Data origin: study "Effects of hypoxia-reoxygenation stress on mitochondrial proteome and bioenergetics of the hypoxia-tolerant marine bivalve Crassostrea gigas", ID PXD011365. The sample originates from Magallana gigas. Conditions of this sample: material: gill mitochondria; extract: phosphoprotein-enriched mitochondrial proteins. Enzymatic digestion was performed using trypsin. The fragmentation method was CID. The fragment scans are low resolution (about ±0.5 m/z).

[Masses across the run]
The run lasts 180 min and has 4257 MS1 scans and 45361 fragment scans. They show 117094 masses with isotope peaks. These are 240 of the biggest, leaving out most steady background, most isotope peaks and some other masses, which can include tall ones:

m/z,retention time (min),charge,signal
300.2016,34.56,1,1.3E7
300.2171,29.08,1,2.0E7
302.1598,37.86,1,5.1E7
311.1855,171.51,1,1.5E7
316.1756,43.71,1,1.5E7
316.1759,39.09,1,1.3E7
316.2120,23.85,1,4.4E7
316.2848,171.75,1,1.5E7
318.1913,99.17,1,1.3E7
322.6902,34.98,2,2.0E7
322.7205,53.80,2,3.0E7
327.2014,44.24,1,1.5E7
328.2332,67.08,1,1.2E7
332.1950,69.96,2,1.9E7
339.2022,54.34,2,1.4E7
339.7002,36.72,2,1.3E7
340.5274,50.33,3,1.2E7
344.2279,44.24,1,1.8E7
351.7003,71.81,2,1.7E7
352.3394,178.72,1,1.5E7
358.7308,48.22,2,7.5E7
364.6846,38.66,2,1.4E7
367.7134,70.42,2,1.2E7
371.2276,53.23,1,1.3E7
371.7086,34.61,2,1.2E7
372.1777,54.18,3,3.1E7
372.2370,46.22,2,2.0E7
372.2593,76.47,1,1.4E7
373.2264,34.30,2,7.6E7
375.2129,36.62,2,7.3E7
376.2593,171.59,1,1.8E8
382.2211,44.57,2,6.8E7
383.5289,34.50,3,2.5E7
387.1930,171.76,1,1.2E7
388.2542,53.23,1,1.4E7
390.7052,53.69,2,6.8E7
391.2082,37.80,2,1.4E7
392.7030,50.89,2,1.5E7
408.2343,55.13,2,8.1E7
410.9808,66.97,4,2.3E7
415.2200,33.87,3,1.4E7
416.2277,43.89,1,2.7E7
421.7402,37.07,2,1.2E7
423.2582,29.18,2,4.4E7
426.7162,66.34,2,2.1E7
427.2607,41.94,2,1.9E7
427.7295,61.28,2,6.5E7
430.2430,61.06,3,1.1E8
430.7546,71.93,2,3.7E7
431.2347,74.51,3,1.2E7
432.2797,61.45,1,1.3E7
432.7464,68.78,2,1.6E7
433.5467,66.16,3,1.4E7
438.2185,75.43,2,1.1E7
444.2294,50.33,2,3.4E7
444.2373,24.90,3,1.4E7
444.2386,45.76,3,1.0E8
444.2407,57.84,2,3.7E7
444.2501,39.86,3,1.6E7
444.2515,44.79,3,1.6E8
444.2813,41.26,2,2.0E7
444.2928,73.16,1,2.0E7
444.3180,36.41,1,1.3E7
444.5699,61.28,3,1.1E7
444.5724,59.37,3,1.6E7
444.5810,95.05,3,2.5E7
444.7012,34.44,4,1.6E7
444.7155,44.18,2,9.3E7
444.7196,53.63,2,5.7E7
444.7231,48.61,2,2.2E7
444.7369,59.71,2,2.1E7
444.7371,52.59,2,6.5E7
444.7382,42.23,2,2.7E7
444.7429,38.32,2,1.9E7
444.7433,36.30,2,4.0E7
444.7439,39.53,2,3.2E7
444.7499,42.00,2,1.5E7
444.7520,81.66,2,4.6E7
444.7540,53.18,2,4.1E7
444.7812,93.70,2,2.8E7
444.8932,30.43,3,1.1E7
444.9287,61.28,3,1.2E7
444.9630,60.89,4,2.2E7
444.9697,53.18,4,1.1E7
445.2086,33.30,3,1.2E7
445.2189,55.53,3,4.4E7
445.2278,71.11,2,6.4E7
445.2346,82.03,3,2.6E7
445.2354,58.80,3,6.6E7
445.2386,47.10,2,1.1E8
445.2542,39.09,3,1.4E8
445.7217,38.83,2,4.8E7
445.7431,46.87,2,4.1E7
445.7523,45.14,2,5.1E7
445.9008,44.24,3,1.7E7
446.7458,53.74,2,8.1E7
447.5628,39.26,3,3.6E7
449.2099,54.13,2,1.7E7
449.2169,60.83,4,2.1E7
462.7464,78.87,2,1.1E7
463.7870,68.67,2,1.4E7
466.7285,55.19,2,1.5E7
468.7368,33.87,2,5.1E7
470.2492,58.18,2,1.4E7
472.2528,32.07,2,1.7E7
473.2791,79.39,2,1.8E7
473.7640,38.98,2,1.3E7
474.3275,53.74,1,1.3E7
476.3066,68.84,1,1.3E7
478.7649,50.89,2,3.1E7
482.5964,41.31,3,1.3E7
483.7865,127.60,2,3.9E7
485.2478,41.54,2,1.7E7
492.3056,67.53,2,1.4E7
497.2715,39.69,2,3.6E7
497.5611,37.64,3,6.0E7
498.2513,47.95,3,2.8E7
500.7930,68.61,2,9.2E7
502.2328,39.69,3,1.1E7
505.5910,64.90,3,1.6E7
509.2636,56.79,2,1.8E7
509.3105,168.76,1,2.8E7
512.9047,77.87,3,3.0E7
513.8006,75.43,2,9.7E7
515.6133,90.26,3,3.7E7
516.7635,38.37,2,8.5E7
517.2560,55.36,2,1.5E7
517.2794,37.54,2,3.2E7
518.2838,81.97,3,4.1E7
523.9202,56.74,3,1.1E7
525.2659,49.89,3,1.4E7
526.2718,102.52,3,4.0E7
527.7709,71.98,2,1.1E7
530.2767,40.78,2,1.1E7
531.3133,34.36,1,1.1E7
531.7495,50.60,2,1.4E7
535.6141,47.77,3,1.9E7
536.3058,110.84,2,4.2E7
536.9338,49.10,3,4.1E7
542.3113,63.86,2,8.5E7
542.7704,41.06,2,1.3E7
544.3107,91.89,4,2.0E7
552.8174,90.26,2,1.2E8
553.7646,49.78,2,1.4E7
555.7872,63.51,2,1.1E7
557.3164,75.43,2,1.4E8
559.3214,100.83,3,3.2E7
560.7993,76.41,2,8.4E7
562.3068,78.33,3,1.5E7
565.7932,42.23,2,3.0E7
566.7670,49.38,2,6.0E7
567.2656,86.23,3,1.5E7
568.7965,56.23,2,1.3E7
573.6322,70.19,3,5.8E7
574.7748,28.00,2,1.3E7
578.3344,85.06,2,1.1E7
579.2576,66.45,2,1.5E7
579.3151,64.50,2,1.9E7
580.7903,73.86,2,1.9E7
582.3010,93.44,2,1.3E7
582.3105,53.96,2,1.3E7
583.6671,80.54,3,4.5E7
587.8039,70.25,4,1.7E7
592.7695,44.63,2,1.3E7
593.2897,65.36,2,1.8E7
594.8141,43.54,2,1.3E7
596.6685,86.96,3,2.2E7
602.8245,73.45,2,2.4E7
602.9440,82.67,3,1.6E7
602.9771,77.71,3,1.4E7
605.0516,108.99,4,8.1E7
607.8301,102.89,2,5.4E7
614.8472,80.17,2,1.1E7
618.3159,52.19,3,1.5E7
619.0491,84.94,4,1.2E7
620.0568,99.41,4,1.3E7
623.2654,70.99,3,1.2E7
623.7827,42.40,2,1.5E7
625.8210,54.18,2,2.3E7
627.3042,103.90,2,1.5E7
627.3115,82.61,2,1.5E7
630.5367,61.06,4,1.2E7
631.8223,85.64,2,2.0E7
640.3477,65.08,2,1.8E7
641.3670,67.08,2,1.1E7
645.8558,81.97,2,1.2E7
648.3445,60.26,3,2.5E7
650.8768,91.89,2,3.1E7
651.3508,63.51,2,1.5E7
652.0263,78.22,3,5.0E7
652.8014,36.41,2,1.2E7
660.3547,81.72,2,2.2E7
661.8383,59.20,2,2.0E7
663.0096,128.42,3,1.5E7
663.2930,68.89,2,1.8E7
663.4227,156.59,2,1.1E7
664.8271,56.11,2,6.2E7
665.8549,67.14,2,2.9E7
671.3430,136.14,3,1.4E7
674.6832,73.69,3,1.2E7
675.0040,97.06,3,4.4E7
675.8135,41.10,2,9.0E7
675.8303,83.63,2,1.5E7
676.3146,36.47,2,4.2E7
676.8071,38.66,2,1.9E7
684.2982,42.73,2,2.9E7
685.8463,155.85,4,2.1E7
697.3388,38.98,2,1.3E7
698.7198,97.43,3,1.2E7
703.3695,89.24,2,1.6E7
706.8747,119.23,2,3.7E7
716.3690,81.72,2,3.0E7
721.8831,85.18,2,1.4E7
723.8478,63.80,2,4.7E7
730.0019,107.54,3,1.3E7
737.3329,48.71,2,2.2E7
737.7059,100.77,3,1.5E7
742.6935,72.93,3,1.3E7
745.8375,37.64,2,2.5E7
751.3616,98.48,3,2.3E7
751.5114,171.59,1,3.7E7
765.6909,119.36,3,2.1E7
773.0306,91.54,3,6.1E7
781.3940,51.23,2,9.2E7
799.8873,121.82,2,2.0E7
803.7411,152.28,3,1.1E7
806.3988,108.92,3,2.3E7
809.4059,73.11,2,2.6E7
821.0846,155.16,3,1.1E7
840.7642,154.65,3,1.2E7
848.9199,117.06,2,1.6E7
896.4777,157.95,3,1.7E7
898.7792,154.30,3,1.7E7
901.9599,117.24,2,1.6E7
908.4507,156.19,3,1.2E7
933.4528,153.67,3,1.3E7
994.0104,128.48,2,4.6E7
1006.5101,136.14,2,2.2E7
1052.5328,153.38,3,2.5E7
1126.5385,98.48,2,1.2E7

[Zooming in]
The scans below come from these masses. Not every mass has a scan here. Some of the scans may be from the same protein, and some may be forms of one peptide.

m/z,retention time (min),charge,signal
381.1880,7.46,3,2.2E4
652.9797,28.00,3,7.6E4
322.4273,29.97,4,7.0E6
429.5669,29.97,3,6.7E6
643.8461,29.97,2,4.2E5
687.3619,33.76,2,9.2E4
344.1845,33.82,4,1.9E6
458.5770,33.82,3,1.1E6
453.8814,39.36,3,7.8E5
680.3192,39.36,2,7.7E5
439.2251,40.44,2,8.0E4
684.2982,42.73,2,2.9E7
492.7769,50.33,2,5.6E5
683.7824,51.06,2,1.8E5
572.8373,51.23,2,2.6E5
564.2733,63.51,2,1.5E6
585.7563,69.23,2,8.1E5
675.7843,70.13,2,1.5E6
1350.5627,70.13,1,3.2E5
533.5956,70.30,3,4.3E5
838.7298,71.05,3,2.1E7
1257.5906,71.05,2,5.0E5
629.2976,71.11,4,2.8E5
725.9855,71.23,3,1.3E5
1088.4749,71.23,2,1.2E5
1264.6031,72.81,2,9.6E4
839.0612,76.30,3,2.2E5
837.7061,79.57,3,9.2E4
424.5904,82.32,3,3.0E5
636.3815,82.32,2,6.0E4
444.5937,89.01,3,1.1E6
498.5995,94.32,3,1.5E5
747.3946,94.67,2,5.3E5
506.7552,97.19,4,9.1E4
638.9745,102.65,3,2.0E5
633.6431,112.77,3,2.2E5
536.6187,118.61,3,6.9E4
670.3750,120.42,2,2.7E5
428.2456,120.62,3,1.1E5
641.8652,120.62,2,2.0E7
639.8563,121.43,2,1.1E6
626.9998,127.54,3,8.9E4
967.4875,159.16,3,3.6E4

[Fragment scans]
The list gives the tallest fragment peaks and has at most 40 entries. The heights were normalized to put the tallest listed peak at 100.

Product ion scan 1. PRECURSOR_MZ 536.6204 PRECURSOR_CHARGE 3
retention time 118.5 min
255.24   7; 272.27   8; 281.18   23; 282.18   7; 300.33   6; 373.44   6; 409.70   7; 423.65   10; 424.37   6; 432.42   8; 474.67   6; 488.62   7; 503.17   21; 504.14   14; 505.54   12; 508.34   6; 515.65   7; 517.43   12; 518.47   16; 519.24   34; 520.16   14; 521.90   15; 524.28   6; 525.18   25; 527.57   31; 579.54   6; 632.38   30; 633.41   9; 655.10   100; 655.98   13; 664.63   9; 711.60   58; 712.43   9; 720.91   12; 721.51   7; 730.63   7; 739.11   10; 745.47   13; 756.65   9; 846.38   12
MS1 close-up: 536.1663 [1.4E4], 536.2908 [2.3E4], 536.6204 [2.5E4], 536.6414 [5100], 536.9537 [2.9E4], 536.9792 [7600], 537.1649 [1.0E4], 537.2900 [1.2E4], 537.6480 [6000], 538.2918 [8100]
Interpretation: WLDRYEIDSLIGK (near certain)
From: dual-specificity kinase (A0A8W8KZI7, Magallana gigas)
Interpreted peaks: a2 272.27, y7++ 373.44, b6++ 432.42, y12+++ 474.67, y5 517.43, y9++ 519.24, y6 632.38, y6 isotope 633.41, y11++ 655.10, y12++ 711.60, y7 745.47

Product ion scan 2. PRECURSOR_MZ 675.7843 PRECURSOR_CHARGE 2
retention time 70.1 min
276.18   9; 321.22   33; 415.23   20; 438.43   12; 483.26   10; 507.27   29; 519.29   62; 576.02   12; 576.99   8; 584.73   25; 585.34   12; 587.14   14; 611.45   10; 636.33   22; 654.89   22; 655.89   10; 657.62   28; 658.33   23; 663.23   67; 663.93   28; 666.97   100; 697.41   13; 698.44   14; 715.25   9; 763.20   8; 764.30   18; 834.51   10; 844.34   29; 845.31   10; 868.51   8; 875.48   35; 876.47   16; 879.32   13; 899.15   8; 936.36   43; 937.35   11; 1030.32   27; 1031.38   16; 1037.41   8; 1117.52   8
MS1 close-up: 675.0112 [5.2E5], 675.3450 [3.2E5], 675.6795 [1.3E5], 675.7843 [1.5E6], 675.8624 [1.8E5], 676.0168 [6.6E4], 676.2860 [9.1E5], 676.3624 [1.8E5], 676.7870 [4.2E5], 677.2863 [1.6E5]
Interpretation: (pyro)-QAMTGDQEWSSK (near certain)
From: NIPSNAP domain-containing protein (A0A8W8MUR6, Magallana gigas)
Interpreted peaks: y3 321.22, b4 415.23, y4 507.27, y9++ 519.29, y10++ 584.73, b6 587.14, y5 636.33, precursor-H2O++ 666.97, b7 715.25, y6 764.30, b8 844.34, b8 isotope 845.31, y7 879.32, y8 936.36, y8 isotope 937.35, b9 1030.32, b9 isotope 1031.38, y9 1037.41, b10 1117.52

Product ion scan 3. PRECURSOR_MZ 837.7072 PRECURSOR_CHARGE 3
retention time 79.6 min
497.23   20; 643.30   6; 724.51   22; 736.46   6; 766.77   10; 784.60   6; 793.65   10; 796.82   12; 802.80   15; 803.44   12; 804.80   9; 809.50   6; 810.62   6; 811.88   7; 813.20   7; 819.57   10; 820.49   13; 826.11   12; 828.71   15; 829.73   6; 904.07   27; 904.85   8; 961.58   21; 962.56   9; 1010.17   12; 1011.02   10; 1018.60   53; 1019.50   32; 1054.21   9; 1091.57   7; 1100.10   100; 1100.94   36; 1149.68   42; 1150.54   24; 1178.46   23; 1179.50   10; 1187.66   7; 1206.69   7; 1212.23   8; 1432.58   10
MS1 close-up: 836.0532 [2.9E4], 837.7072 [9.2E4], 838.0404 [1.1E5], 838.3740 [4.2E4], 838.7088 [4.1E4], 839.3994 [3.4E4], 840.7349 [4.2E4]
Interpretation: VNVYNDGYDDANHDYIVNPGEK (very likely)
From: dual-specificity kinase (A0A8W8KZI7, Magallana gigas)
Interpreted peaks: y13++ 736.46, y20+++ 766.77, y14++ 793.65, b14++ 796.82, y21+++ 804.80, y16++ 904.07, y17++ 961.58, y18++ 1018.60, y19++ 1100.10, y20++ 1149.68, y21++ 1206.69

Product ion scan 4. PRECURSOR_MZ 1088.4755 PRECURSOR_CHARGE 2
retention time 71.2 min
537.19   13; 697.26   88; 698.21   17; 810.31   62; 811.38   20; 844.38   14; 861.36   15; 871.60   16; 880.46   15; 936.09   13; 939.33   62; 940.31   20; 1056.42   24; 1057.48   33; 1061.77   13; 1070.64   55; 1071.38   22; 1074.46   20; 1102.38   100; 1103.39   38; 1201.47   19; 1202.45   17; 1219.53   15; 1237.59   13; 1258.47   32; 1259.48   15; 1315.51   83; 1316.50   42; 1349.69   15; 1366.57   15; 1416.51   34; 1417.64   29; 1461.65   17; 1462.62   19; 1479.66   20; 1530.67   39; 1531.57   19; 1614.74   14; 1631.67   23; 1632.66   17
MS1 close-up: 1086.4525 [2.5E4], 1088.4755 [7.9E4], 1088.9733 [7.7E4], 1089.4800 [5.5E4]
Interpretation: SSLEQTNTGGVYEIC(cam)C(cam)TEK (near certain)
From: NIPSNAP domain-containing protein (A0A8W8MUR6, Magallana gigas)
Interpreted peaks: y4 537.19, y5 697.26, y5 isotope 698.21, y6 810.31, y6 isotope 811.38, b8-NH3 844.38, b8 861.36, y15++ 880.46, y16-H2O++ 936.09, y7 939.33, y7 isotope 940.31, b11-H2O 1056.42, b11 1074.46, y8 1102.38, y8 isotope 1103.39, y9 1201.47, y9 isotope 1202.45, b12-H2O 1219.53, b12 1237.59, y10 1258.47, y10 isotope 1259.48, y11 1315.51, y11 isotope 1316.50, b13 1366.57, y12 1416.51, y12 isotope 1417.64, b14-H2O 1461.65, b14-NH3 1462.62, b14 1479.66, y13 1530.67, y13 isotope 1531.57, y14 1631.67, y14 isotope 1632.66

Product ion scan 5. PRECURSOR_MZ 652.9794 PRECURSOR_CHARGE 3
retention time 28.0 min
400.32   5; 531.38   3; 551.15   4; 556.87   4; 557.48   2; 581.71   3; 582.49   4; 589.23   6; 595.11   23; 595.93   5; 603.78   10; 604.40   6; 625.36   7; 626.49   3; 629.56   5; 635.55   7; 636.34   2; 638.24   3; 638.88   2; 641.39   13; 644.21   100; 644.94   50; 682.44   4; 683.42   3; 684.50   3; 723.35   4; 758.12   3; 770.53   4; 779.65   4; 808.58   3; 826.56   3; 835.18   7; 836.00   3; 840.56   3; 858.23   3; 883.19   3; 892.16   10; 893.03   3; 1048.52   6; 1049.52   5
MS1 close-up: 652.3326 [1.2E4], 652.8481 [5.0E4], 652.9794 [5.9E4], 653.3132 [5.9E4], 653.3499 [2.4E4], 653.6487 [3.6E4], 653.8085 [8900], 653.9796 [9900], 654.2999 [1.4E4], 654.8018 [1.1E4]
Interpretation: SSGGPGFRQDQGTGPQPQR (very likely)
From: Ras GTPase-activating protein-binding protein 2 (CGI_10005086, K1QEJ0, Magallana gigas)
Interpreted peaks: y3 400.32, y17+++ 595.11, y5 625.36, y5 isotope 626.49, y6 682.44, y12++ 684.50, y13++ 758.12, b16++ 779.65, y15++ 835.18, y8 840.56, y17++ or b18++ 892.16

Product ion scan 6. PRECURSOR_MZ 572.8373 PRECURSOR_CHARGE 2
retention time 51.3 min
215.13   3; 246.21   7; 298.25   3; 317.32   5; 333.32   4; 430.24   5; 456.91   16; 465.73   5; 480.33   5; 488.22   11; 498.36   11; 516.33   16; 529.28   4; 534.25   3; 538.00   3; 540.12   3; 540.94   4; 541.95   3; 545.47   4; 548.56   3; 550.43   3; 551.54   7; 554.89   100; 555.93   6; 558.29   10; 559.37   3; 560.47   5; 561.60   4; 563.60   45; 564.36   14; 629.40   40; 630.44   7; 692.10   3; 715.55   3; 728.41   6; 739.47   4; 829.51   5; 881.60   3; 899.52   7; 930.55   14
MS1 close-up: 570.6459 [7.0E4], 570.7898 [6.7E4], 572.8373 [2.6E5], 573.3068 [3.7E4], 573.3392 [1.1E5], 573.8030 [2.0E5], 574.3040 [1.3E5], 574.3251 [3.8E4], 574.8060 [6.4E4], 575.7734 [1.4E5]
Interpretation: ITTTVAQIAAR (near certain)
From: Gamma-glutamyltranspeptidase 1 (CGI_10027341, K1QES2, Magallana gigas)
Interpreted peaks: b2 215.13, y2 246.21, b3-H2O 298.25, y3 317.32, y4 430.24, y9-H2O++ 456.91, b5-H2O 498.36, b5 516.33, y5 558.29, precursor-H2O++ 563.60, y6 629.40, y6 isotope 630.44, b7 715.55, y7 728.41, y8 829.51, b9-H2O 881.60, b9 899.52, y9 930.55

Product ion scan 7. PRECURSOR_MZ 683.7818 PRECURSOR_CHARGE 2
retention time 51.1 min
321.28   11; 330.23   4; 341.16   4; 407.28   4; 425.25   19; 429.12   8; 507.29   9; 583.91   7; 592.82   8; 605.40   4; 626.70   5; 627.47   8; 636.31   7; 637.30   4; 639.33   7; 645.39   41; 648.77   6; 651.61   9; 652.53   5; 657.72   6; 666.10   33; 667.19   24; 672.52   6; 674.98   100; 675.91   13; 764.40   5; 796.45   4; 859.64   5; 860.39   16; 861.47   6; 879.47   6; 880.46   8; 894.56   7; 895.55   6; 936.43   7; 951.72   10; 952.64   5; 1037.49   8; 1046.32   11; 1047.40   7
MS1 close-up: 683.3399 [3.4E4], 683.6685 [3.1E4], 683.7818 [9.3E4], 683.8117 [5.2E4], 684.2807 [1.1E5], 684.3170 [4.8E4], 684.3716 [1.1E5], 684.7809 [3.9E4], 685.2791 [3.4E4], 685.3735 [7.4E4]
Relative to scan 2, this peptide measures about 15.99 Da heavier. Shared peaks include that scan's y3, y4, y5, y6, y7, y8 and y9. Shifted by that mass, divided by the ion's charge: that scan's b8 to 860.39, b9 to 1046.32, y10++ to 592.82.
Interpretation: (pyro)-QAM(ox)TGDQEWSSK (near certain)
From: NIPSNAP domain-containing protein (A0A8W8MUR6, Magallana gigas)
Interpreted peaks: y3 321.28, b3 330.23, y4 507.29, y10++ 592.82, y5 636.31, precursor-H2O++ 674.98, y6 764.40, b8 860.39, y7 879.47, y8 936.43, y9 1037.49, b9 1046.32, b9 isotope 1047.40

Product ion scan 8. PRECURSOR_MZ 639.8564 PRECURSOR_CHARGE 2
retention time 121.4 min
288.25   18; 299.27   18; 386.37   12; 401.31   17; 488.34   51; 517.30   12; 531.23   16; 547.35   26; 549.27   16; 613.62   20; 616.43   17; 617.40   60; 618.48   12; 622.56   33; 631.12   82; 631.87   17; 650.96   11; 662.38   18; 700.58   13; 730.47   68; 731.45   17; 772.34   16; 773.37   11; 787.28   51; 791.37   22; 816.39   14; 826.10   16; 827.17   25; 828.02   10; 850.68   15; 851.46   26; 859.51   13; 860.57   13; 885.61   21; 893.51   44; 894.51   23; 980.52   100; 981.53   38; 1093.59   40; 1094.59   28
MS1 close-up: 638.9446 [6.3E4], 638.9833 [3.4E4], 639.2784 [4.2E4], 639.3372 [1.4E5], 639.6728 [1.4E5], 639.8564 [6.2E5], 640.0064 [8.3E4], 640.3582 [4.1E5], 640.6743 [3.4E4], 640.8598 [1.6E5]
Interpretation: GQLSYLESILR (near certain)
From: Uncharacterized protein (A0A8W8ISU9, Magallana gigas)
Interpreted peaks: y2 288.25, b3 299.27, b4 386.37, y3 401.31, y4 488.34, b5-H2O 531.23, y9++ 547.35, b5 549.27, y5 617.40, y5 isotope 618.48, precursor-H2O++ 631.12, b6 662.38, y6 730.47, y6 isotope 731.45, b7 791.37, y7 893.51, y7 isotope 894.51, y8 980.52, y8 isotope 981.53, y9 1093.59, y9 isotope 1094.59

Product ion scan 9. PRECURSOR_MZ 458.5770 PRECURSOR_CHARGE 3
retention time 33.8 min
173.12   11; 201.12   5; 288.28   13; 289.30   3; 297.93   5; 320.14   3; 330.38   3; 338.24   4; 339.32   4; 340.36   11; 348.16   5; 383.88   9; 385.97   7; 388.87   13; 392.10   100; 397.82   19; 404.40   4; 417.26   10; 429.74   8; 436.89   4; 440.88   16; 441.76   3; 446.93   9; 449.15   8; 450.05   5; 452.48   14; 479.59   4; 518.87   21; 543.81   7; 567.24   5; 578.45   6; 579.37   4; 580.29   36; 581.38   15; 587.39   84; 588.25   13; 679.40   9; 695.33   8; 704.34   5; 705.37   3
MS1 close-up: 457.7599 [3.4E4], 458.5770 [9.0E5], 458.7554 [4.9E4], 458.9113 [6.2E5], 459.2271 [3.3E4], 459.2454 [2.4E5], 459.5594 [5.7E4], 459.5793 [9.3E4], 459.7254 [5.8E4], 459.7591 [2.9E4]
Interpretation: SLHNDKVYELR (near certain)
From: NIPSNAP domain-containing protein (A0A8W8MUR6, Magallana gigas)
Interpreted peaks: a2 173.12, b2 201.12, y2 288.28, b3 338.24, y5++ 340.36, b6++ 348.16, b7-H2O++ 388.87, y9+++ 392.10, b7++ 397.82, y6++ 404.40, y3 417.26, y10+++ 429.74, y8++ 518.87, b9++ 543.81, b5 567.24, y4 580.29, y4 isotope 581.38, y9++ 587.39, y5 679.40, b6 695.33

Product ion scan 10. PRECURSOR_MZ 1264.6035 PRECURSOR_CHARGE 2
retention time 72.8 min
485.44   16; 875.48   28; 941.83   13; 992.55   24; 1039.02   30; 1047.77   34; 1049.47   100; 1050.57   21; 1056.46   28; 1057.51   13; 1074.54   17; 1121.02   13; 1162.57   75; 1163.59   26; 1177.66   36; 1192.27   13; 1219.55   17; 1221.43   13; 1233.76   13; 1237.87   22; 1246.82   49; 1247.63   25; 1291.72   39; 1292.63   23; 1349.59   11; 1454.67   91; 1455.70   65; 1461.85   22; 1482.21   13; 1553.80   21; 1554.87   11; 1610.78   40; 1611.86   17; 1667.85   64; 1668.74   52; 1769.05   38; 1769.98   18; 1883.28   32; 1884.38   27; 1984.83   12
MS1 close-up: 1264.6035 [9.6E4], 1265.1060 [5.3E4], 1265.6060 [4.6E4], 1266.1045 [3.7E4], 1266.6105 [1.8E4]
Compared with scan 4, this peptide measures about 352.26 Da heavier. The peaks in common include scan 4's b11. Moved by the same mass: that scan's y5 to 1049.47 (y8 here), y6 to 1162.57 (y9 here), y7 to 1291.72 (y10 here), y8 to 1454.67 (y11 here), y9 to 1553.80 (y12 here).
Interpretation: SSLEQTNTGGVYEIC(pam)C(cam)TEKPLK (likely)
From: NIPSNAP domain-containing protein (A0A8W8MUR6, Magallana gigas), if the peptide is right
Interpreted peaks: y4 485.44, y7 875.48, y16++ 941.83, y17++ 992.55, y18-H2O++ 1047.77, y8 1049.47, y8 isotope 1050.57, b11-H2O or y18++ 1056.46, b11 1074.54, y19++ 1121.02, y9 1162.57, y9 isotope 1163.59, y20++ 1177.66, b12-H2O 1219.55, y21++ 1221.43, y10 1291.72, y10 isotope 1292.63, b13-NH3 1349.59, y11 1454.67, y11 isotope 1455.70, b14-H2O 1461.85, y12 1553.80, y12 isotope 1554.87, y13 1610.78, y13 isotope 1611.86, y14 1667.85, y14 isotope 1668.74, y15 1769.05, y15 isotope 1769.98, y16 1883.28, y16 isotope 1884.38

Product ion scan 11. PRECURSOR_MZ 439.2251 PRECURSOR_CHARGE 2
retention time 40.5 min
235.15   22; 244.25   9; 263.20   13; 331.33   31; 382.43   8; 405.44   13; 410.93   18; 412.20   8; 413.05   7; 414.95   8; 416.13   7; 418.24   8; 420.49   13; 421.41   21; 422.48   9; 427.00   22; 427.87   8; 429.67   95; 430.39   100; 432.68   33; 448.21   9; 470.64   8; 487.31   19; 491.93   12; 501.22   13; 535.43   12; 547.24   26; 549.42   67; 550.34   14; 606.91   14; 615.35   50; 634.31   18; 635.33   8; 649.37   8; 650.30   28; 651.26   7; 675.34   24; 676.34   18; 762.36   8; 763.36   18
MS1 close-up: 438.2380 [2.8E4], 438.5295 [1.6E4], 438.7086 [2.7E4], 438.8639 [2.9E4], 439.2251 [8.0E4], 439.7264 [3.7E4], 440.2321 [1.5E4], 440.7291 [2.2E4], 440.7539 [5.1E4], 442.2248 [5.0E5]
Interpretation: DFNAVSPK (near certain)
From: Dipeptidyl peptidase 2 (A0A8W8KXP2, Magallana gigas)
Interpreted peaks: a2 235.15, y2 244.25, b2 263.20, y3 331.33, y4-H2O 412.20, b4 448.21, y5 501.22, b5 547.24, y6 615.35, b6 634.31, b6 isotope 635.33, y7 762.36

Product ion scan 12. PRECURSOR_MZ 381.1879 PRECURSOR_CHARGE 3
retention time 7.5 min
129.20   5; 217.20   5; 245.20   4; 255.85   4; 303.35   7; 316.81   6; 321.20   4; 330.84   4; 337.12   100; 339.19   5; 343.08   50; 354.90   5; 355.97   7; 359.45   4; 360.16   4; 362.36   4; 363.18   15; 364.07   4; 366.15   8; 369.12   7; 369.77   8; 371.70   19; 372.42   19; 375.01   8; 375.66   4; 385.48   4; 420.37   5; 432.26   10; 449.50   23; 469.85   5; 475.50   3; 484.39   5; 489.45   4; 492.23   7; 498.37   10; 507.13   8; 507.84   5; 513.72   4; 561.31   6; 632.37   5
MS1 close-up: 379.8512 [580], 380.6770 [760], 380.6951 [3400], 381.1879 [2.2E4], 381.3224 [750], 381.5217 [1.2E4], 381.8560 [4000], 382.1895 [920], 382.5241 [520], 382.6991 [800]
Interpretation: KDTSDYERK (likely) or SSRTGYDVEK (long shot)
From: ATP-dependent RNA helicase DHX34 (A0A8W8I2S7, Magallana gigas), if the peptide is right
Interpreted peaks (best match): y2 303.35, b7++ 420.37, y3 or b4 432.26, y7++ 449.50, b8++ or y8-H2O++ 498.37

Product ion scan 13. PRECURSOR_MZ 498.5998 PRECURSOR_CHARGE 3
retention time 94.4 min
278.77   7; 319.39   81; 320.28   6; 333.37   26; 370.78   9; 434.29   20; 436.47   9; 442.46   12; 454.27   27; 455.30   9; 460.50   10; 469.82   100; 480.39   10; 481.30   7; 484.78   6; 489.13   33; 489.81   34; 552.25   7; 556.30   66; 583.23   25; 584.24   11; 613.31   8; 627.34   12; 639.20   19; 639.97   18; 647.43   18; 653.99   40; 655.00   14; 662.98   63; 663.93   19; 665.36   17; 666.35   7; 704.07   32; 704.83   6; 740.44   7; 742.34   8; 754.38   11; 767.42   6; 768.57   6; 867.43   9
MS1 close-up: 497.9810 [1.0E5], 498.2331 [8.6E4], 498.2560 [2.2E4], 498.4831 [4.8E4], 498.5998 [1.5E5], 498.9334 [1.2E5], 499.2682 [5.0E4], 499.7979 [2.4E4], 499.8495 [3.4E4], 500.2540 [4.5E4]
Interpretation: FMQTFVLAPQSPK (very likely)
From: Ras GTPase-activating protein-binding protein 2 (CGI_10005086, K1QEJ0, Magallana gigas)
Interpreted peaks: y5++ 278.77, y7++ 370.78, b7++ 434.29, b8++ 469.82, y9-H2O++ 484.78, y5 556.30, y6 627.34, y7 740.44, b6 754.38, b7 867.43

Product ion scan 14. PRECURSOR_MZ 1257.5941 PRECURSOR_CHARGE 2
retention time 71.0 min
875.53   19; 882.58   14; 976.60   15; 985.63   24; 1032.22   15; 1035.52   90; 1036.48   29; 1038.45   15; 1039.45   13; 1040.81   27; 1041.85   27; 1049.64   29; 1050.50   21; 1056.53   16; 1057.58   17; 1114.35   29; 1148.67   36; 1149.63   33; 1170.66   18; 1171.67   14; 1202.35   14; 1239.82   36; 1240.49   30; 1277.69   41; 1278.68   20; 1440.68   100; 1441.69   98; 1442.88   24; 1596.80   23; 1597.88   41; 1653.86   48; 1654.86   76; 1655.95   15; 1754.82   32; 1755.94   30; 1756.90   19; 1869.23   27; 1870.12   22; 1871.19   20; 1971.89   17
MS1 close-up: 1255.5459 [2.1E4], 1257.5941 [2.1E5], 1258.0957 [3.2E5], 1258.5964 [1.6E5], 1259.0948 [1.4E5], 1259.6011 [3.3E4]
Against scan 4, this peptide measures about 338.24 Da heavier. Shifted by that mass: that scan's y4 to 875.53 (y7 here), y5 to 1035.52 (y8 here), y6 to 1148.67 (y9 here), y7 to 1277.69 (y10 here), y8 to 1440.68 (y11 here).
Interpretation: SSLEQTNTGGVYEIC(cam)C(cam)TEKPLK (near certain)
From: NIPSNAP domain-containing protein (A0A8W8MUR6, Magallana gigas)
Interpreted peaks: y7 875.53, y17-H2O++ 976.60, y17++ 985.63, y8 1035.52, y8 isotope 1036.48, y18++ 1049.64, b11-H2O 1056.53, b11-NH3 1057.58, y19++ 1114.35, y9 1148.67, y9 isotope 1149.63, y20++ 1170.66, y10 1277.69, y10 isotope 1278.68, y11 1440.68, y11 isotope 1441.69, y13 1596.80, y14 1653.86, y15 1754.82, y15 isotope 1755.94

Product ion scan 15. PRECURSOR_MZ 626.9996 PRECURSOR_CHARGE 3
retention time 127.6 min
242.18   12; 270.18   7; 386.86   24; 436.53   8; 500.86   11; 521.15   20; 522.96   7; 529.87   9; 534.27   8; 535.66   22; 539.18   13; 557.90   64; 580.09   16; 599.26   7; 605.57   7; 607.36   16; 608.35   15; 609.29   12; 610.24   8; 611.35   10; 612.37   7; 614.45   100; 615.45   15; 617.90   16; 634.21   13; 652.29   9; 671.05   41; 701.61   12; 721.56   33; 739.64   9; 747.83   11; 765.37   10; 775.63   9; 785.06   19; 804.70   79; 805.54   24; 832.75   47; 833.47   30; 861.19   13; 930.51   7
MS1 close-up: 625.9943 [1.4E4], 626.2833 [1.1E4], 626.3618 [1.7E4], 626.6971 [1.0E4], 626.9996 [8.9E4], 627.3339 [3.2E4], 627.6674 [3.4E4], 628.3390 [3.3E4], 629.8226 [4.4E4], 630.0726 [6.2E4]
Interpretation: (pyro)-QYYTLLNEVPLHLHR (near certain)
From: Ras GTPase-activating protein-binding protein 2 (CGI_10005086, K1QEJ0, Magallana gigas)
Interpreted peaks: b4++ 270.18, y6++ 386.86, y7++ 436.53, y8++ 500.86, b4-H2O 521.15, b4 539.18, y9++ 557.90, y10-H2O++ 605.57, y10++ 614.45, b5-H2O 634.21, b5 652.29, y11++ 671.05, y12++ 721.56, b6 765.37, b13-H2O++ 775.63

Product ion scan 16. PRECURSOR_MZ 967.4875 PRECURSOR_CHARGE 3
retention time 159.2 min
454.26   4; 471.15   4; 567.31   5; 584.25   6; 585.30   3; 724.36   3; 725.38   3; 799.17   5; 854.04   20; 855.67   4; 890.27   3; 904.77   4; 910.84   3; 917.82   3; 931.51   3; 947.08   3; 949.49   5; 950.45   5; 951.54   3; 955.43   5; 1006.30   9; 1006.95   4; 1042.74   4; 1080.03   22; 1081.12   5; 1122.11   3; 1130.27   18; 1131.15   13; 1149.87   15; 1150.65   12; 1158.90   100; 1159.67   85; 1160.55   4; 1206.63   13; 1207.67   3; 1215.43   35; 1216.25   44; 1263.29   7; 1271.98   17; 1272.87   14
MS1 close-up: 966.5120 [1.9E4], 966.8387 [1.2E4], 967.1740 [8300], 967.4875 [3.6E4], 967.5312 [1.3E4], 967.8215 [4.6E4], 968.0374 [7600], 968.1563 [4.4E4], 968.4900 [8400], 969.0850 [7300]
Interpretation: GDGQLLGTFSTLIGSLN(deam)TSYQLWYHK (toss-up) or GDGQLLGTFSTLIGSLNTSYQ(deam)LWYHK (long shot)
From: NIPSNAP domain-containing protein (A0A8W8MUR6, Magallana gigas), if the peptide is right
Interpreted peaks (best match): b5-NH3 454.26, b5 471.15, b6-NH3 567.31, b6 584.25, b6 isotope 585.30, y17++ 1006.30, y18++ 1080.03, y19++ 1130.27, y20++ 1158.90, y21-H2O++ 1206.63, y21++ 1215.43, y22-H2O++ 1263.29, y22++ 1271.98

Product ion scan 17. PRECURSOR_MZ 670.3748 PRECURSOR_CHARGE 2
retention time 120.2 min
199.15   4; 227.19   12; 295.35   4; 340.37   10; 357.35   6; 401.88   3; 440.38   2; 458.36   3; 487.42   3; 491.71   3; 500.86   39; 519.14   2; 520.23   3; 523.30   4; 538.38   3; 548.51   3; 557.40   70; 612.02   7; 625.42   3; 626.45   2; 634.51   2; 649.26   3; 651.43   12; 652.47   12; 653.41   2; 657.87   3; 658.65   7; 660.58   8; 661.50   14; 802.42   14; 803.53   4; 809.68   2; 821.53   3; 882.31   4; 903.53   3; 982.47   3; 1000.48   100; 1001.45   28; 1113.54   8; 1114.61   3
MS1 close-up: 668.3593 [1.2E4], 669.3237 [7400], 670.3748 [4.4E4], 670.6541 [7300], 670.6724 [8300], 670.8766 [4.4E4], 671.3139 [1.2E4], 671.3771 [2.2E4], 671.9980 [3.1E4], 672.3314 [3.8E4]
Interpretation: LLLPTPWSPM(cam)K (likely)
From: NIPSNAP domain-containing protein (A0A8W8MUR6, Magallana gigas), if the peptide is right
Interpreted peaks: a2 199.15, b2 227.19, b3 340.37, y6++ 401.88, y8++ 500.86, y4 519.14, b5 538.38, y9++ 557.40, precursor-H2O++ 661.50, y6 802.42, b7 821.53, y7 903.53, y8-H2O 982.47, y8 1000.48, y8 isotope 1001.45, y9 1113.54, y9 isotope 1114.61

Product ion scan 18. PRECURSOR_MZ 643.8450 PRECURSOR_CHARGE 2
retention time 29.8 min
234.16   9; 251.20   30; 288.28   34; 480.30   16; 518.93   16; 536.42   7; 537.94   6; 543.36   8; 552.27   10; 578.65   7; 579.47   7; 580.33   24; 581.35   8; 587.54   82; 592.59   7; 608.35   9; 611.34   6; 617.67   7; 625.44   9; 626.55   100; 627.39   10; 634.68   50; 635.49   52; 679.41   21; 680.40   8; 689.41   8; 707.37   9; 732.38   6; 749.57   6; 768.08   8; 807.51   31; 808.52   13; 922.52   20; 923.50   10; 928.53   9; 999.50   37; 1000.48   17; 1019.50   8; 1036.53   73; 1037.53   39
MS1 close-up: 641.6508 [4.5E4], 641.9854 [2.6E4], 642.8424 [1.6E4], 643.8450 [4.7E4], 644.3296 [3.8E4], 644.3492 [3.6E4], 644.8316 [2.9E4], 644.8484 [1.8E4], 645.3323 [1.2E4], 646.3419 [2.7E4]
Against scan 9, this peptide measures about 87.03 Da lighter. The peaks in common include that scan's y2, y4, y5, y8++ and y9++. Moved by the same mass: that scan's b3 to 251.20 (b2 here), b5 to 480.30 (b4 here), b6 to 608.35 (b5 here).
Interpretation: LHNDKVYELR (near certain)
From: NIPSNAP domain-containing protein (A0A8W8MUR6, Magallana gigas)
Interpreted peaks: b2-NH3 234.16, b2 251.20, y2 288.28, b4 480.30, y8++ 518.93, y4 580.33, y4 isotope 581.35, y9++ 587.54, b5 608.35, precursor-H2O++ 634.68, y5 679.41, y5 isotope 680.40, b6-H2O 689.41, b6 707.37, y6 807.51, y6 isotope 808.52, y7 922.52, y7 isotope 923.50, b8 999.50, b8 isotope 1000.48, y8-NH3 1019.50, y8 1036.53, y8 isotope 1037.53

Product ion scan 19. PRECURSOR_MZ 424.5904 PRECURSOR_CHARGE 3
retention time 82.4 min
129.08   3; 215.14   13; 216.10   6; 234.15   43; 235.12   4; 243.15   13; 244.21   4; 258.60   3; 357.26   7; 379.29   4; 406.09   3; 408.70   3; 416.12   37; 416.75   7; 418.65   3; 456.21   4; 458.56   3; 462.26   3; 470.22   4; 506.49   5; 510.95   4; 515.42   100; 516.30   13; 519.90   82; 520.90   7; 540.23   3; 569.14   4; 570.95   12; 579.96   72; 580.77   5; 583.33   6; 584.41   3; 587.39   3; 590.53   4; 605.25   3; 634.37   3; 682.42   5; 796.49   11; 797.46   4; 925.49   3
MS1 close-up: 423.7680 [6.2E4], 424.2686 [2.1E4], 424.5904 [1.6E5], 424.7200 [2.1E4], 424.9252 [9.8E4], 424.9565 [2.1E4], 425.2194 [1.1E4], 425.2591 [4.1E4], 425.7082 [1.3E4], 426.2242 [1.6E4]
Interpretation: LENVLLKLDSK (near certain)
From: NIPSNAP domain-containing protein (A0A8W8MUR6, Magallana gigas)
Interpreted peaks: y1-H2O 129.08, a2 215.14, y2 234.15, b2 243.15, b3 357.26, y7++ 408.70, b4 456.21, y9++ 515.42, b9++ 519.90, y10-H2O++ 570.95, y10++ 579.96, b6 682.42

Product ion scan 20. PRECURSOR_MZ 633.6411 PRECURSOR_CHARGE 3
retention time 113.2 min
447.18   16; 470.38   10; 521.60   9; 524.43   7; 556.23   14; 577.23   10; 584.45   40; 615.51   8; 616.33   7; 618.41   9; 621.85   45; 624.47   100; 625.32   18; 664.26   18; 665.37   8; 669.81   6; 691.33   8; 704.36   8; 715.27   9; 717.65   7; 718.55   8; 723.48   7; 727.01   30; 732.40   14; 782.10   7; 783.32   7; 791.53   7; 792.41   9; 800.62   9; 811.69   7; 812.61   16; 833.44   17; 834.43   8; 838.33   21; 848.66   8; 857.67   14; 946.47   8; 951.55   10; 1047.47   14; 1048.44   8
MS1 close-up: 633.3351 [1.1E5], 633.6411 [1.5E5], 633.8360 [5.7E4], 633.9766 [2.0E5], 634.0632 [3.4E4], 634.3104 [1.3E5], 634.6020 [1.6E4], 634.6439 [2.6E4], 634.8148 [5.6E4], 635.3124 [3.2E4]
Interpretation: NANFPSTPMFQSPVFSK (near certain)
From: Uncharacterized protein (A0A8W8ISU9, Magallana gigas)
Interpreted peaks: b4 447.18, y8++ 470.38, y5 577.23, y10++ 584.45, b11++ 618.41, y6 664.26, y6 isotope 665.37, a7 704.36, b7-NH3 715.27, y13++ 727.01, b7 732.40, y14-H2O++ 791.53, y7 792.41, y14++ 800.62, b15++ 833.44, y15++ 857.67

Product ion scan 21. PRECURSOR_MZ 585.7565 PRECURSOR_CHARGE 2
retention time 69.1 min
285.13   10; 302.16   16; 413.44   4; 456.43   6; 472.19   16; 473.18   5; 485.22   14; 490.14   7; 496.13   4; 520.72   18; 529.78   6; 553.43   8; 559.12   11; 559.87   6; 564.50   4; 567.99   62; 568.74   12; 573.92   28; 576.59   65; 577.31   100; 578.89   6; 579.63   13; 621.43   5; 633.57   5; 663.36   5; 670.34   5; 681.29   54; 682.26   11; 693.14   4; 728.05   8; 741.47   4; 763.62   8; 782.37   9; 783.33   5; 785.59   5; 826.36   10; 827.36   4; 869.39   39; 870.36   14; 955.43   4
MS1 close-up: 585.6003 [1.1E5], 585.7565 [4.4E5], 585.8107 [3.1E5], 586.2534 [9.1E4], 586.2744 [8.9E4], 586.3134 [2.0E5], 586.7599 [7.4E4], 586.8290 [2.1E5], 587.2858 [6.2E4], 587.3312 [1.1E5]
Interpretation: WDSTPDLEAH (very likely)
From: CSD domain-containing protein (A0A8W8JDL6, Magallana gigas)
Interpreted peaks: b2-NH3 285.13, b2 302.16, b4-H2O 472.19, b4 490.14, precursor-H2O++ 576.59, y6-H2O 663.36, y6 681.29, y6 isotope 682.26, y7 782.37, y7 isotope 783.33, y8 869.39, y8 isotope 870.36

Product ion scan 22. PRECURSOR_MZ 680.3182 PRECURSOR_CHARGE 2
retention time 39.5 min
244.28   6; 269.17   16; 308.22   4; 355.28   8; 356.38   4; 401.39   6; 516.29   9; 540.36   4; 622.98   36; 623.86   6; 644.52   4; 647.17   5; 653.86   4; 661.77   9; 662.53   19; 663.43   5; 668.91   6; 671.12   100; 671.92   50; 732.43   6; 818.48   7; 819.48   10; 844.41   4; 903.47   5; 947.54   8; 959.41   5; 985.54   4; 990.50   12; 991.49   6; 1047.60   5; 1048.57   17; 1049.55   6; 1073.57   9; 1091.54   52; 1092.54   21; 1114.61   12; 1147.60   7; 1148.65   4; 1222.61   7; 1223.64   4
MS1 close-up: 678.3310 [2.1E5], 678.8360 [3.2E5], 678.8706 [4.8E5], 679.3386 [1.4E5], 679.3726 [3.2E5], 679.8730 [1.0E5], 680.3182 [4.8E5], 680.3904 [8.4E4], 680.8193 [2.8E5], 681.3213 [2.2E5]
Interpretation: HMTSGNTDDILR (near certain)
From: Uncharacterized protein (A0A8W8ISU9, Magallana gigas)
Interpreted peaks: b2 269.17, y3 401.39, y4 516.29, precursor-H2O++ 671.12, y6 732.43, b8 844.41, y8 903.47, b9 959.41, y9 990.50, y9 isotope 991.49, y10-H2O 1073.57, y10 1091.54, y10 isotope 1092.54, y11 1222.61, y11 isotope 1223.64

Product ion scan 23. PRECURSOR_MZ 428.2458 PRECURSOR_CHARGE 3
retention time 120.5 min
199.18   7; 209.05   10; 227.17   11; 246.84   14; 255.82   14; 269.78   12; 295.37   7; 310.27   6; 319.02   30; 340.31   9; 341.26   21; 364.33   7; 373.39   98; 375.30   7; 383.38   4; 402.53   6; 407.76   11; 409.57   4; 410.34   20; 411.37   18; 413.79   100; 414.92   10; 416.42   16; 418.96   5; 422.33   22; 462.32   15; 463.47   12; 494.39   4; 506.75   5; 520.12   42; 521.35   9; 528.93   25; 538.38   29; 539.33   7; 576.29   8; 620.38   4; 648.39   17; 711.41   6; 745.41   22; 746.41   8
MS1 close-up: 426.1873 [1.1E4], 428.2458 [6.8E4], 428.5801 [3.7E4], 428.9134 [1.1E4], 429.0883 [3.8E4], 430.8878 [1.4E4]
Interpretation: LLLPTPWSPMK (near certain)
From: NIPSNAP domain-containing protein (A0A8W8MUR6, Magallana gigas)
Interpreted peaks: a2 199.18, b2 227.17, b5++ 269.78, b3 340.31, y6-H2O++ 364.33, y6++ 373.39, y3 375.30, precursor-H2O+++ 422.33, y4 462.32, b9-H2O++ 494.39, y9++ 528.93, b5 538.38, b5 isotope 539.33, y5 648.39, y6 745.41, y6 isotope 746.41

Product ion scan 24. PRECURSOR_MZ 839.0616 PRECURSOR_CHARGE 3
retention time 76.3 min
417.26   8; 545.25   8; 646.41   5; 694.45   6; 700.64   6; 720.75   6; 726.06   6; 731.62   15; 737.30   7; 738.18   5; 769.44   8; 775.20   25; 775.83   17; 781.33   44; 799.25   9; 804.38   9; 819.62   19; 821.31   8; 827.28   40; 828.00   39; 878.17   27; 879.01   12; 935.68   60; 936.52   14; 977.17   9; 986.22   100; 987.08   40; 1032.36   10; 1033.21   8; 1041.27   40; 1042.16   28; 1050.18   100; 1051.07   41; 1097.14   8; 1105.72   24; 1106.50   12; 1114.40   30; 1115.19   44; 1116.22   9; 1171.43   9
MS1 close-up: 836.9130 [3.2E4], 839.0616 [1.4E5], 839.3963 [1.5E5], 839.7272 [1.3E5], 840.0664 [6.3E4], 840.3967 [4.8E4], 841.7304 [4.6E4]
Interpretation: SSLEQTN(deam)TGGVYEIC(cam)C(cam)TEKPLK (likely)
From: NIPSNAP domain-containing protein (A0A8W8MUR6, Magallana gigas), if the peptide is right
Interpreted peaks: b4 417.26, b5 545.25, b6 646.41, y18+++ 700.64, y11++ 720.75, y20+++ 781.33, y13++ 799.25, b15++ 821.31, y14++ 827.28, y15++ 878.17, y16++ 935.68, y17-H2O++ 977.17, y17++ 986.22, y18++ 1050.18, y19-H2O++ 1105.72, y19++ 1114.40, y20++ 1171.43

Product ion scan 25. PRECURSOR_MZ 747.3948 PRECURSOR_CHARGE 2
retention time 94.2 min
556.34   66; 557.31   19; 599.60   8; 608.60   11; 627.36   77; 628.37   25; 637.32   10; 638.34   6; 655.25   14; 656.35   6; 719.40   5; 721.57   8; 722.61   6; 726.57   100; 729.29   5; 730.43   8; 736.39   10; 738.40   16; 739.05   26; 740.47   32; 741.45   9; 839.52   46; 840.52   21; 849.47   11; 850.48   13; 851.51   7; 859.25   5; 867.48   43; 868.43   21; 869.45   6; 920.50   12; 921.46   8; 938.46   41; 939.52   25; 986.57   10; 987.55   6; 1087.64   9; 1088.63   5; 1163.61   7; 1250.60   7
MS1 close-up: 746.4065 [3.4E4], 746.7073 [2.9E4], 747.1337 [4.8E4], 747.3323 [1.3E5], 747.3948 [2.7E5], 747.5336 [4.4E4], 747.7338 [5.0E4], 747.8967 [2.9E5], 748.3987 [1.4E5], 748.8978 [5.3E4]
The same neutral mass as scan 13, at another charge and at about the same time. Shared peaks include that scan's b7, y5, y6 and y7.
Interpretation: FMQTFVLAPQSPK (near certain)
From: Ras GTPase-activating protein-binding protein 2 (CGI_10005086, K1QEJ0, Magallana gigas)
Interpreted peaks: y5 556.34, y5 isotope 557.31, y11++ 608.60, y6 627.36, y6 isotope 628.37, b5-H2O 637.32, b5 655.25, b5 isotope 656.35, b6-H2O 736.39, precursor-H2O++ 738.40, y7 740.47, y7 isotope 741.45, y8 839.52, y8 isotope 840.52, b7-H2O 849.47, b7-NH3 850.48, b7-NH3 isotope 851.51, b7 867.48, b7 isotope 868.43, b8-H2O 920.50, b8 938.46, b8 isotope 939.52, y9 986.57, y9 isotope 987.55, y10 1087.64, y10 isotope 1088.63, b10 1163.61, b11 1250.60

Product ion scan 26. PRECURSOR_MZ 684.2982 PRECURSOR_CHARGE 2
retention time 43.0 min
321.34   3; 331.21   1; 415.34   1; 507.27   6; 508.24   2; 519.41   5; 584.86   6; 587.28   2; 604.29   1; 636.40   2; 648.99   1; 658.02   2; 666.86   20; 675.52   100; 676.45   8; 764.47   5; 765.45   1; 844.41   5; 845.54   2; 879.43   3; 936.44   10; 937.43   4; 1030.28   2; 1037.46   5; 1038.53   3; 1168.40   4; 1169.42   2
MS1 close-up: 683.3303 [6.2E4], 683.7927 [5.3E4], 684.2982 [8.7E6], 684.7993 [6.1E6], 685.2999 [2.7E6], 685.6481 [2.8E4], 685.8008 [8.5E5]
Relative to scan 2, the neutral mass is about 17.03 Da heavier. Shared peaks include scan 2's y4, y5, y6, y7, y8, y9, y9++ and y10++. Moved by the same mass: scan 2's b6 to 604.29.
Interpretation: QAMTGDQEWSSK (near certain)
From: NIPSNAP domain-containing protein (A0A8W8MUR6, Magallana gigas)
Interpreted peaks: y3 321.34, b3 331.21, y4 507.27, y4 isotope 508.24, y9++ 519.41, y10++ 584.86, b6-NH3 587.28, b6 604.29, y5 636.40, precursor-H2O++ 675.52, y6 764.47, y6 isotope 765.45, b8-NH3 844.41, b8-NH3 isotope 845.54, y7 879.43, y8 936.44, y8 isotope 937.43, b9-NH3 1030.28, y9 1037.46, y9 isotope 1038.53, y10 1168.40, y10 isotope 1169.42

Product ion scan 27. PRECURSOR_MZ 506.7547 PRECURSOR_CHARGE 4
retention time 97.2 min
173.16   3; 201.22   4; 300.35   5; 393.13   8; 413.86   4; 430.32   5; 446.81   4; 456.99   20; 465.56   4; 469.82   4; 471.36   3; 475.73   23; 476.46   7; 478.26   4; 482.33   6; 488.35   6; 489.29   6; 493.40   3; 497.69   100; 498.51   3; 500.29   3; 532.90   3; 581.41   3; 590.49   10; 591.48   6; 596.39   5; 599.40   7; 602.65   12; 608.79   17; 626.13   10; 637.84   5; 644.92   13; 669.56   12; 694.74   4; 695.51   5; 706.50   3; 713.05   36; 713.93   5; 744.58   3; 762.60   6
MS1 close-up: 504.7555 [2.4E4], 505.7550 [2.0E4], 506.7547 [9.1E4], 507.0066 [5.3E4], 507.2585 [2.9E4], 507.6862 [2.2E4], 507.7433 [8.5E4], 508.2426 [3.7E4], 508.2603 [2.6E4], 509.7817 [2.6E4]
Interpretation: SLDALVSSADLGTYGTHSTK as its M+1 isotope (very likely)
From: NIPSNAP domain-containing protein (A0A8W8MUR6, Magallana gigas)
Interpreted peaks: a2 173.16, b2 201.22, y14+++ 475.73, b5-H2O 482.33, b5 500.29, y10++ 532.90, y11++ 590.49, b6 599.40, y18-H2O+++ or y18-NH3+++ 602.65, y18+++ 608.79, y12++ 626.13, y13++ 669.56, y14++ 713.05, y15++ 762.60

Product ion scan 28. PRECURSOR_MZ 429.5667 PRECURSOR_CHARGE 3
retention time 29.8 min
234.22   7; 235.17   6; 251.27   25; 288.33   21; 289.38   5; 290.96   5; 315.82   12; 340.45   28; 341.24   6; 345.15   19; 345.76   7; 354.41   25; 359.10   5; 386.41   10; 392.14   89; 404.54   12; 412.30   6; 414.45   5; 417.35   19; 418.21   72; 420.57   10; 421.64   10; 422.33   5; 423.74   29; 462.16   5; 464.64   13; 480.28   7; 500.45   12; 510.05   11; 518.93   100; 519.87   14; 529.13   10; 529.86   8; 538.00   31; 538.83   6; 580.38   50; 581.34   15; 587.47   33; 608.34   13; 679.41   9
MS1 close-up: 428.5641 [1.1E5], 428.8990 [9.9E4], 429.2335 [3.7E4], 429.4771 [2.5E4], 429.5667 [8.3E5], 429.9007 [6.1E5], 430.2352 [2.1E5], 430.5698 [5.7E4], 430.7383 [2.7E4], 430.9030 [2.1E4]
Same neutral mass as scan 18, at another charge and at about the same time. The peaks in common include that scan's b2, b4, b5, y2, y4, y5, y8++ and y9++.
Interpretation: LHNDKVYELR (near certain)
From: NIPSNAP domain-containing protein (A0A8W8MUR6, Magallana gigas)
Interpreted peaks: b2 251.27, y2 288.33, y5++ 340.45, b6++ 354.41, y9+++ 392.14, y6++ 404.54, y3 417.35, precursor-H2O+++ 423.74, b4 480.28, b8++ 500.45, y8-H2O++ 510.05, y8++ 518.93, y4 580.38, y4 isotope 581.34, y9++ 587.47, b5 608.34, y5 679.41

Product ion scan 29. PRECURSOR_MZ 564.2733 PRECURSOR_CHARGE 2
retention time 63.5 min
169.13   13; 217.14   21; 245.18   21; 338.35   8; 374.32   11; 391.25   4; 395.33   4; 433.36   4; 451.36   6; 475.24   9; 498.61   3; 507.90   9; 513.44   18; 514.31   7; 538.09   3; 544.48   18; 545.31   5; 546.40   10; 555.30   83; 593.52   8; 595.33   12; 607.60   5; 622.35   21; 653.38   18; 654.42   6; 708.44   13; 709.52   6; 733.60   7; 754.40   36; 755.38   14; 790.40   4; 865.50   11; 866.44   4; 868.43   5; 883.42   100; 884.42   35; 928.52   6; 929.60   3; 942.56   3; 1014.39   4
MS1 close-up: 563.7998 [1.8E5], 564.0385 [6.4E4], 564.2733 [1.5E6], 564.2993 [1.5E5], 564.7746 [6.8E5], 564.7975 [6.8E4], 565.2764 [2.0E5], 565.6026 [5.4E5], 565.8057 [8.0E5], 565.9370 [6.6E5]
Interpretation: LMETSDIYR (near certain)
From: Uncharacterized protein (A0A8W8ISU9, Magallana gigas)
Interpreted peaks: a2 217.14, b2 245.18, y2 338.35, b3 374.32, y3 451.36, b4 475.24, y8++ 507.90, precursor-H2O++ 555.30, y5 653.38, y5 isotope 654.42, y6 754.40, y6 isotope 755.38, b7 790.40, y7-H2O 865.50, y7 883.42, y7 isotope 884.42, y8 1014.39

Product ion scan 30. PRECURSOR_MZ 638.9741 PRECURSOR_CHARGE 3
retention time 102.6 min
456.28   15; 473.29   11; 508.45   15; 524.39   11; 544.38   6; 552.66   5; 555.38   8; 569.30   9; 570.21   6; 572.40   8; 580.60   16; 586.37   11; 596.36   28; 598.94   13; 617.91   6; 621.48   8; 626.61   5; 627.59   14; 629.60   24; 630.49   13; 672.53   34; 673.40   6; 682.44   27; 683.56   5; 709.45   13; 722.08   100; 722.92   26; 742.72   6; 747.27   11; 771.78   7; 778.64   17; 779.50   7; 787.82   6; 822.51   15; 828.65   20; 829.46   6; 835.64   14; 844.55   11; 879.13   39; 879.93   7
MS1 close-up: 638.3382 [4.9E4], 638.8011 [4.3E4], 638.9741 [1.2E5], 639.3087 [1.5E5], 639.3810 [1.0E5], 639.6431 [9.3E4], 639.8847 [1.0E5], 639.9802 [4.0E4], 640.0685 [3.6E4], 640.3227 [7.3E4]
Interpretation: SASNIVFSNGDLDPWHR (very likely)
From: Dipeptidyl peptidase 2 (A0A8W8KXP2, Magallana gigas)
Interpreted peaks: b5-NH3 456.28, b5 473.29, b6 572.40, y10++ 598.94, y11++ 672.53, b14++ 709.45, y12++ 722.08, y13++ 778.64, y14++ 835.64, y15++ 879.13

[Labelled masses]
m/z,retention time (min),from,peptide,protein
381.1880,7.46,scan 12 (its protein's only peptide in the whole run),KDTSDYERK (uncertain),"ATP-dependent RNA helicase DHX34 (A0A8W8I2S7), if the peptide is right (rests on one peptide)"
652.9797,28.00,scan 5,SSGGPGFRQDQGTGPQPQR,Ras GTPase-activating protein-binding protein 2 (K1QEJ0)
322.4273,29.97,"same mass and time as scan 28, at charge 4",LHNDKVYELR,NIPSNAP domain-containing protein (A0A8W8MUR6)
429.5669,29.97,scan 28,LHNDKVYELR,NIPSNAP domain-containing protein (A0A8W8MUR6)
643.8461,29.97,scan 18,LHNDKVYELR,NIPSNAP domain-containing protein (A0A8W8MUR6)
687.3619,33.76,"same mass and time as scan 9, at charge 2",SLHNDKVYELR,NIPSNAP domain-containing protein (A0A8W8MUR6)
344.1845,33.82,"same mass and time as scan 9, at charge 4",SLHNDKVYELR,NIPSNAP domain-containing protein (A0A8W8MUR6)
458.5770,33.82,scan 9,SLHNDKVYELR,NIPSNAP domain-containing protein (A0A8W8MUR6)
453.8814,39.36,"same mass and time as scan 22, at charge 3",HMTSGNTDDILR,Uncharacterized protein (A0A8W8ISU9)
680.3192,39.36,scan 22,HMTSGNTDDILR,Uncharacterized protein (A0A8W8ISU9)
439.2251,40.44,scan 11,DFNAVSPK,Dipeptidyl peptidase 2 (A0A8W8KXP2)
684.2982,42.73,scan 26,QAMTGDQEWSSK,NIPSNAP domain-containing protein (A0A8W8MUR6)
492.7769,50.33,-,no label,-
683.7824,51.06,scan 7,(pyro)-QAM(ox)TGDQEWSSK,NIPSNAP domain-containing protein (A0A8W8MUR6)
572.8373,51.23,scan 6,ITTTVAQIAAR,Gamma-glutamyltranspeptidase 1 (K1QES2)
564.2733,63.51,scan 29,LMETSDIYR,Uncharacterized protein (A0A8W8ISU9)
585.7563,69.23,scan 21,WDSTPDLEAH,CSD domain-containing protein (A0A8W8JDL6)
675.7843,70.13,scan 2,(pyro)-QAMTGDQEWSSK,NIPSNAP domain-containing protein (A0A8W8MUR6)
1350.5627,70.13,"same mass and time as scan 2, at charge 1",(pyro)-QAMTGDQEWSSK,NIPSNAP domain-containing protein (A0A8W8MUR6)
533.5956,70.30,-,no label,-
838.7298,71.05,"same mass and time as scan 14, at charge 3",SSLEQTNTGGVYEIC(cam)C(cam)TEKPLK,NIPSNAP domain-containing protein (A0A8W8MUR6)
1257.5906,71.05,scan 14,SSLEQTNTGGVYEIC(cam)C(cam)TEKPLK,NIPSNAP domain-containing protein (A0A8W8MUR6)
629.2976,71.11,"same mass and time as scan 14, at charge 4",SSLEQTNTGGVYEIC(cam)C(cam)TEKPLK,NIPSNAP domain-containing protein (A0A8W8MUR6)
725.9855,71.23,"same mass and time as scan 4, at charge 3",SSLEQTNTGGVYEIC(cam)C(cam)TEK,NIPSNAP domain-containing protein (A0A8W8MUR6)
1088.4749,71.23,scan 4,SSLEQTNTGGVYEIC(cam)C(cam)TEK,NIPSNAP domain-containing protein (A0A8W8MUR6)
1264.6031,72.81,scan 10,SSLEQTNTGGVYEIC(pam)C(cam)TEKPLK (uncertain),"NIPSNAP domain-containing protein (A0A8W8MUR6), if the peptide is right"
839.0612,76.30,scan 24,SSLEQTN(deam)TGGVYEIC(cam)C(cam)TEKPLK (uncertain),"NIPSNAP domain-containing protein (A0A8W8MUR6), if the peptide is right"
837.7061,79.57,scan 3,VNVYNDGYDDANHDYIVNPGEK,dual-specificity kinase (A0A8W8KZI7)
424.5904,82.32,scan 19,LENVLLKLDSK,NIPSNAP domain-containing protein (A0A8W8MUR6)
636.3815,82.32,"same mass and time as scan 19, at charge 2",LENVLLKLDSK,NIPSNAP domain-containing protein (A0A8W8MUR6)
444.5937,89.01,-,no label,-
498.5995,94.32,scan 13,FMQTFVLAPQSPK,Ras GTPase-activating protein-binding protein 2 (K1QEJ0)
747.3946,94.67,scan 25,FMQTFVLAPQSPK,Ras GTPase-activating protein-binding protein 2 (K1QEJ0)
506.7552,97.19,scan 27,SLDALVSSADLGTYGTHSTK as its M+1 isotope,NIPSNAP domain-containing protein (A0A8W8MUR6)
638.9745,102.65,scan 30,SASNIVFSNGDLDPWHR,Dipeptidyl peptidase 2 (A0A8W8KXP2)
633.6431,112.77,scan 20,NANFPSTPMFQSPVFSK,Uncharacterized protein (A0A8W8ISU9)
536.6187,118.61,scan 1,WLDRYEIDSLIGK,dual-specificity kinase (A0A8W8KZI7)
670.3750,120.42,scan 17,LLLPTPWSPM(cam)K (uncertain),"NIPSNAP domain-containing protein (A0A8W8MUR6), if the peptide is right"
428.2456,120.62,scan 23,LLLPTPWSPMK,NIPSNAP domain-containing protein (A0A8W8MUR6)
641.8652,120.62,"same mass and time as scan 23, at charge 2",LLLPTPWSPMK,NIPSNAP domain-containing protein (A0A8W8MUR6)
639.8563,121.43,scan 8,GQLSYLESILR,Uncharacterized protein (A0A8W8ISU9)
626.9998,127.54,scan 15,(pyro)-QYYTLLNEVPLHLHR,Ras GTPase-activating protein-binding protein 2 (K1QEJ0)
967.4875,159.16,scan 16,GDGQLLGTFSTLIGSLN(deam)TSYQLWYHK (uncertain),"NIPSNAP domain-containing protein (A0A8W8MUR6), if the peptide is right"

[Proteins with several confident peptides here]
- Scans 1 and 3: 2 peptides of dual-specificity kinase (A0A8W8KZI7, Magallana gigas). These scans cover residues 137-171 of its 751 residues.
- Scans 2, 4, 7, 9, 14, 18, 19, 23, 26, 27 and 28: 8 peptides of NIPSNAP domain-containing protein (A0A8W8MUR6, Magallana gigas). These scans cover residues 26-36, 96-107, 119-151, 184-203 and 206-216 of its 216 residues. Scans 10, 16, 17 and 24 may belong here too.
- Scans 5, 13, 15 and 25: 3 peptides of Ras GTPase-activating protein-binding protein 2 (CGI_10005086, K1QEJ0, Magallana gigas). These scans cover residues 44-58, 134-146 and 299-317 of its 496 residues.
- Scans 8, 20, 22 and 29: 4 peptides of Uncharacterized protein (A0A8W8ISU9, Magallana gigas). These scans cover residues 105-121, 237-245, 319-330 and 339-349 of its 453 residues.
- Scans 11 and 30: 2 peptides of Dipeptidyl peptidase 2 (A0A8W8KXP2, Magallana gigas). These scans cover residues 200-207 and 398-414 of its 472 residues.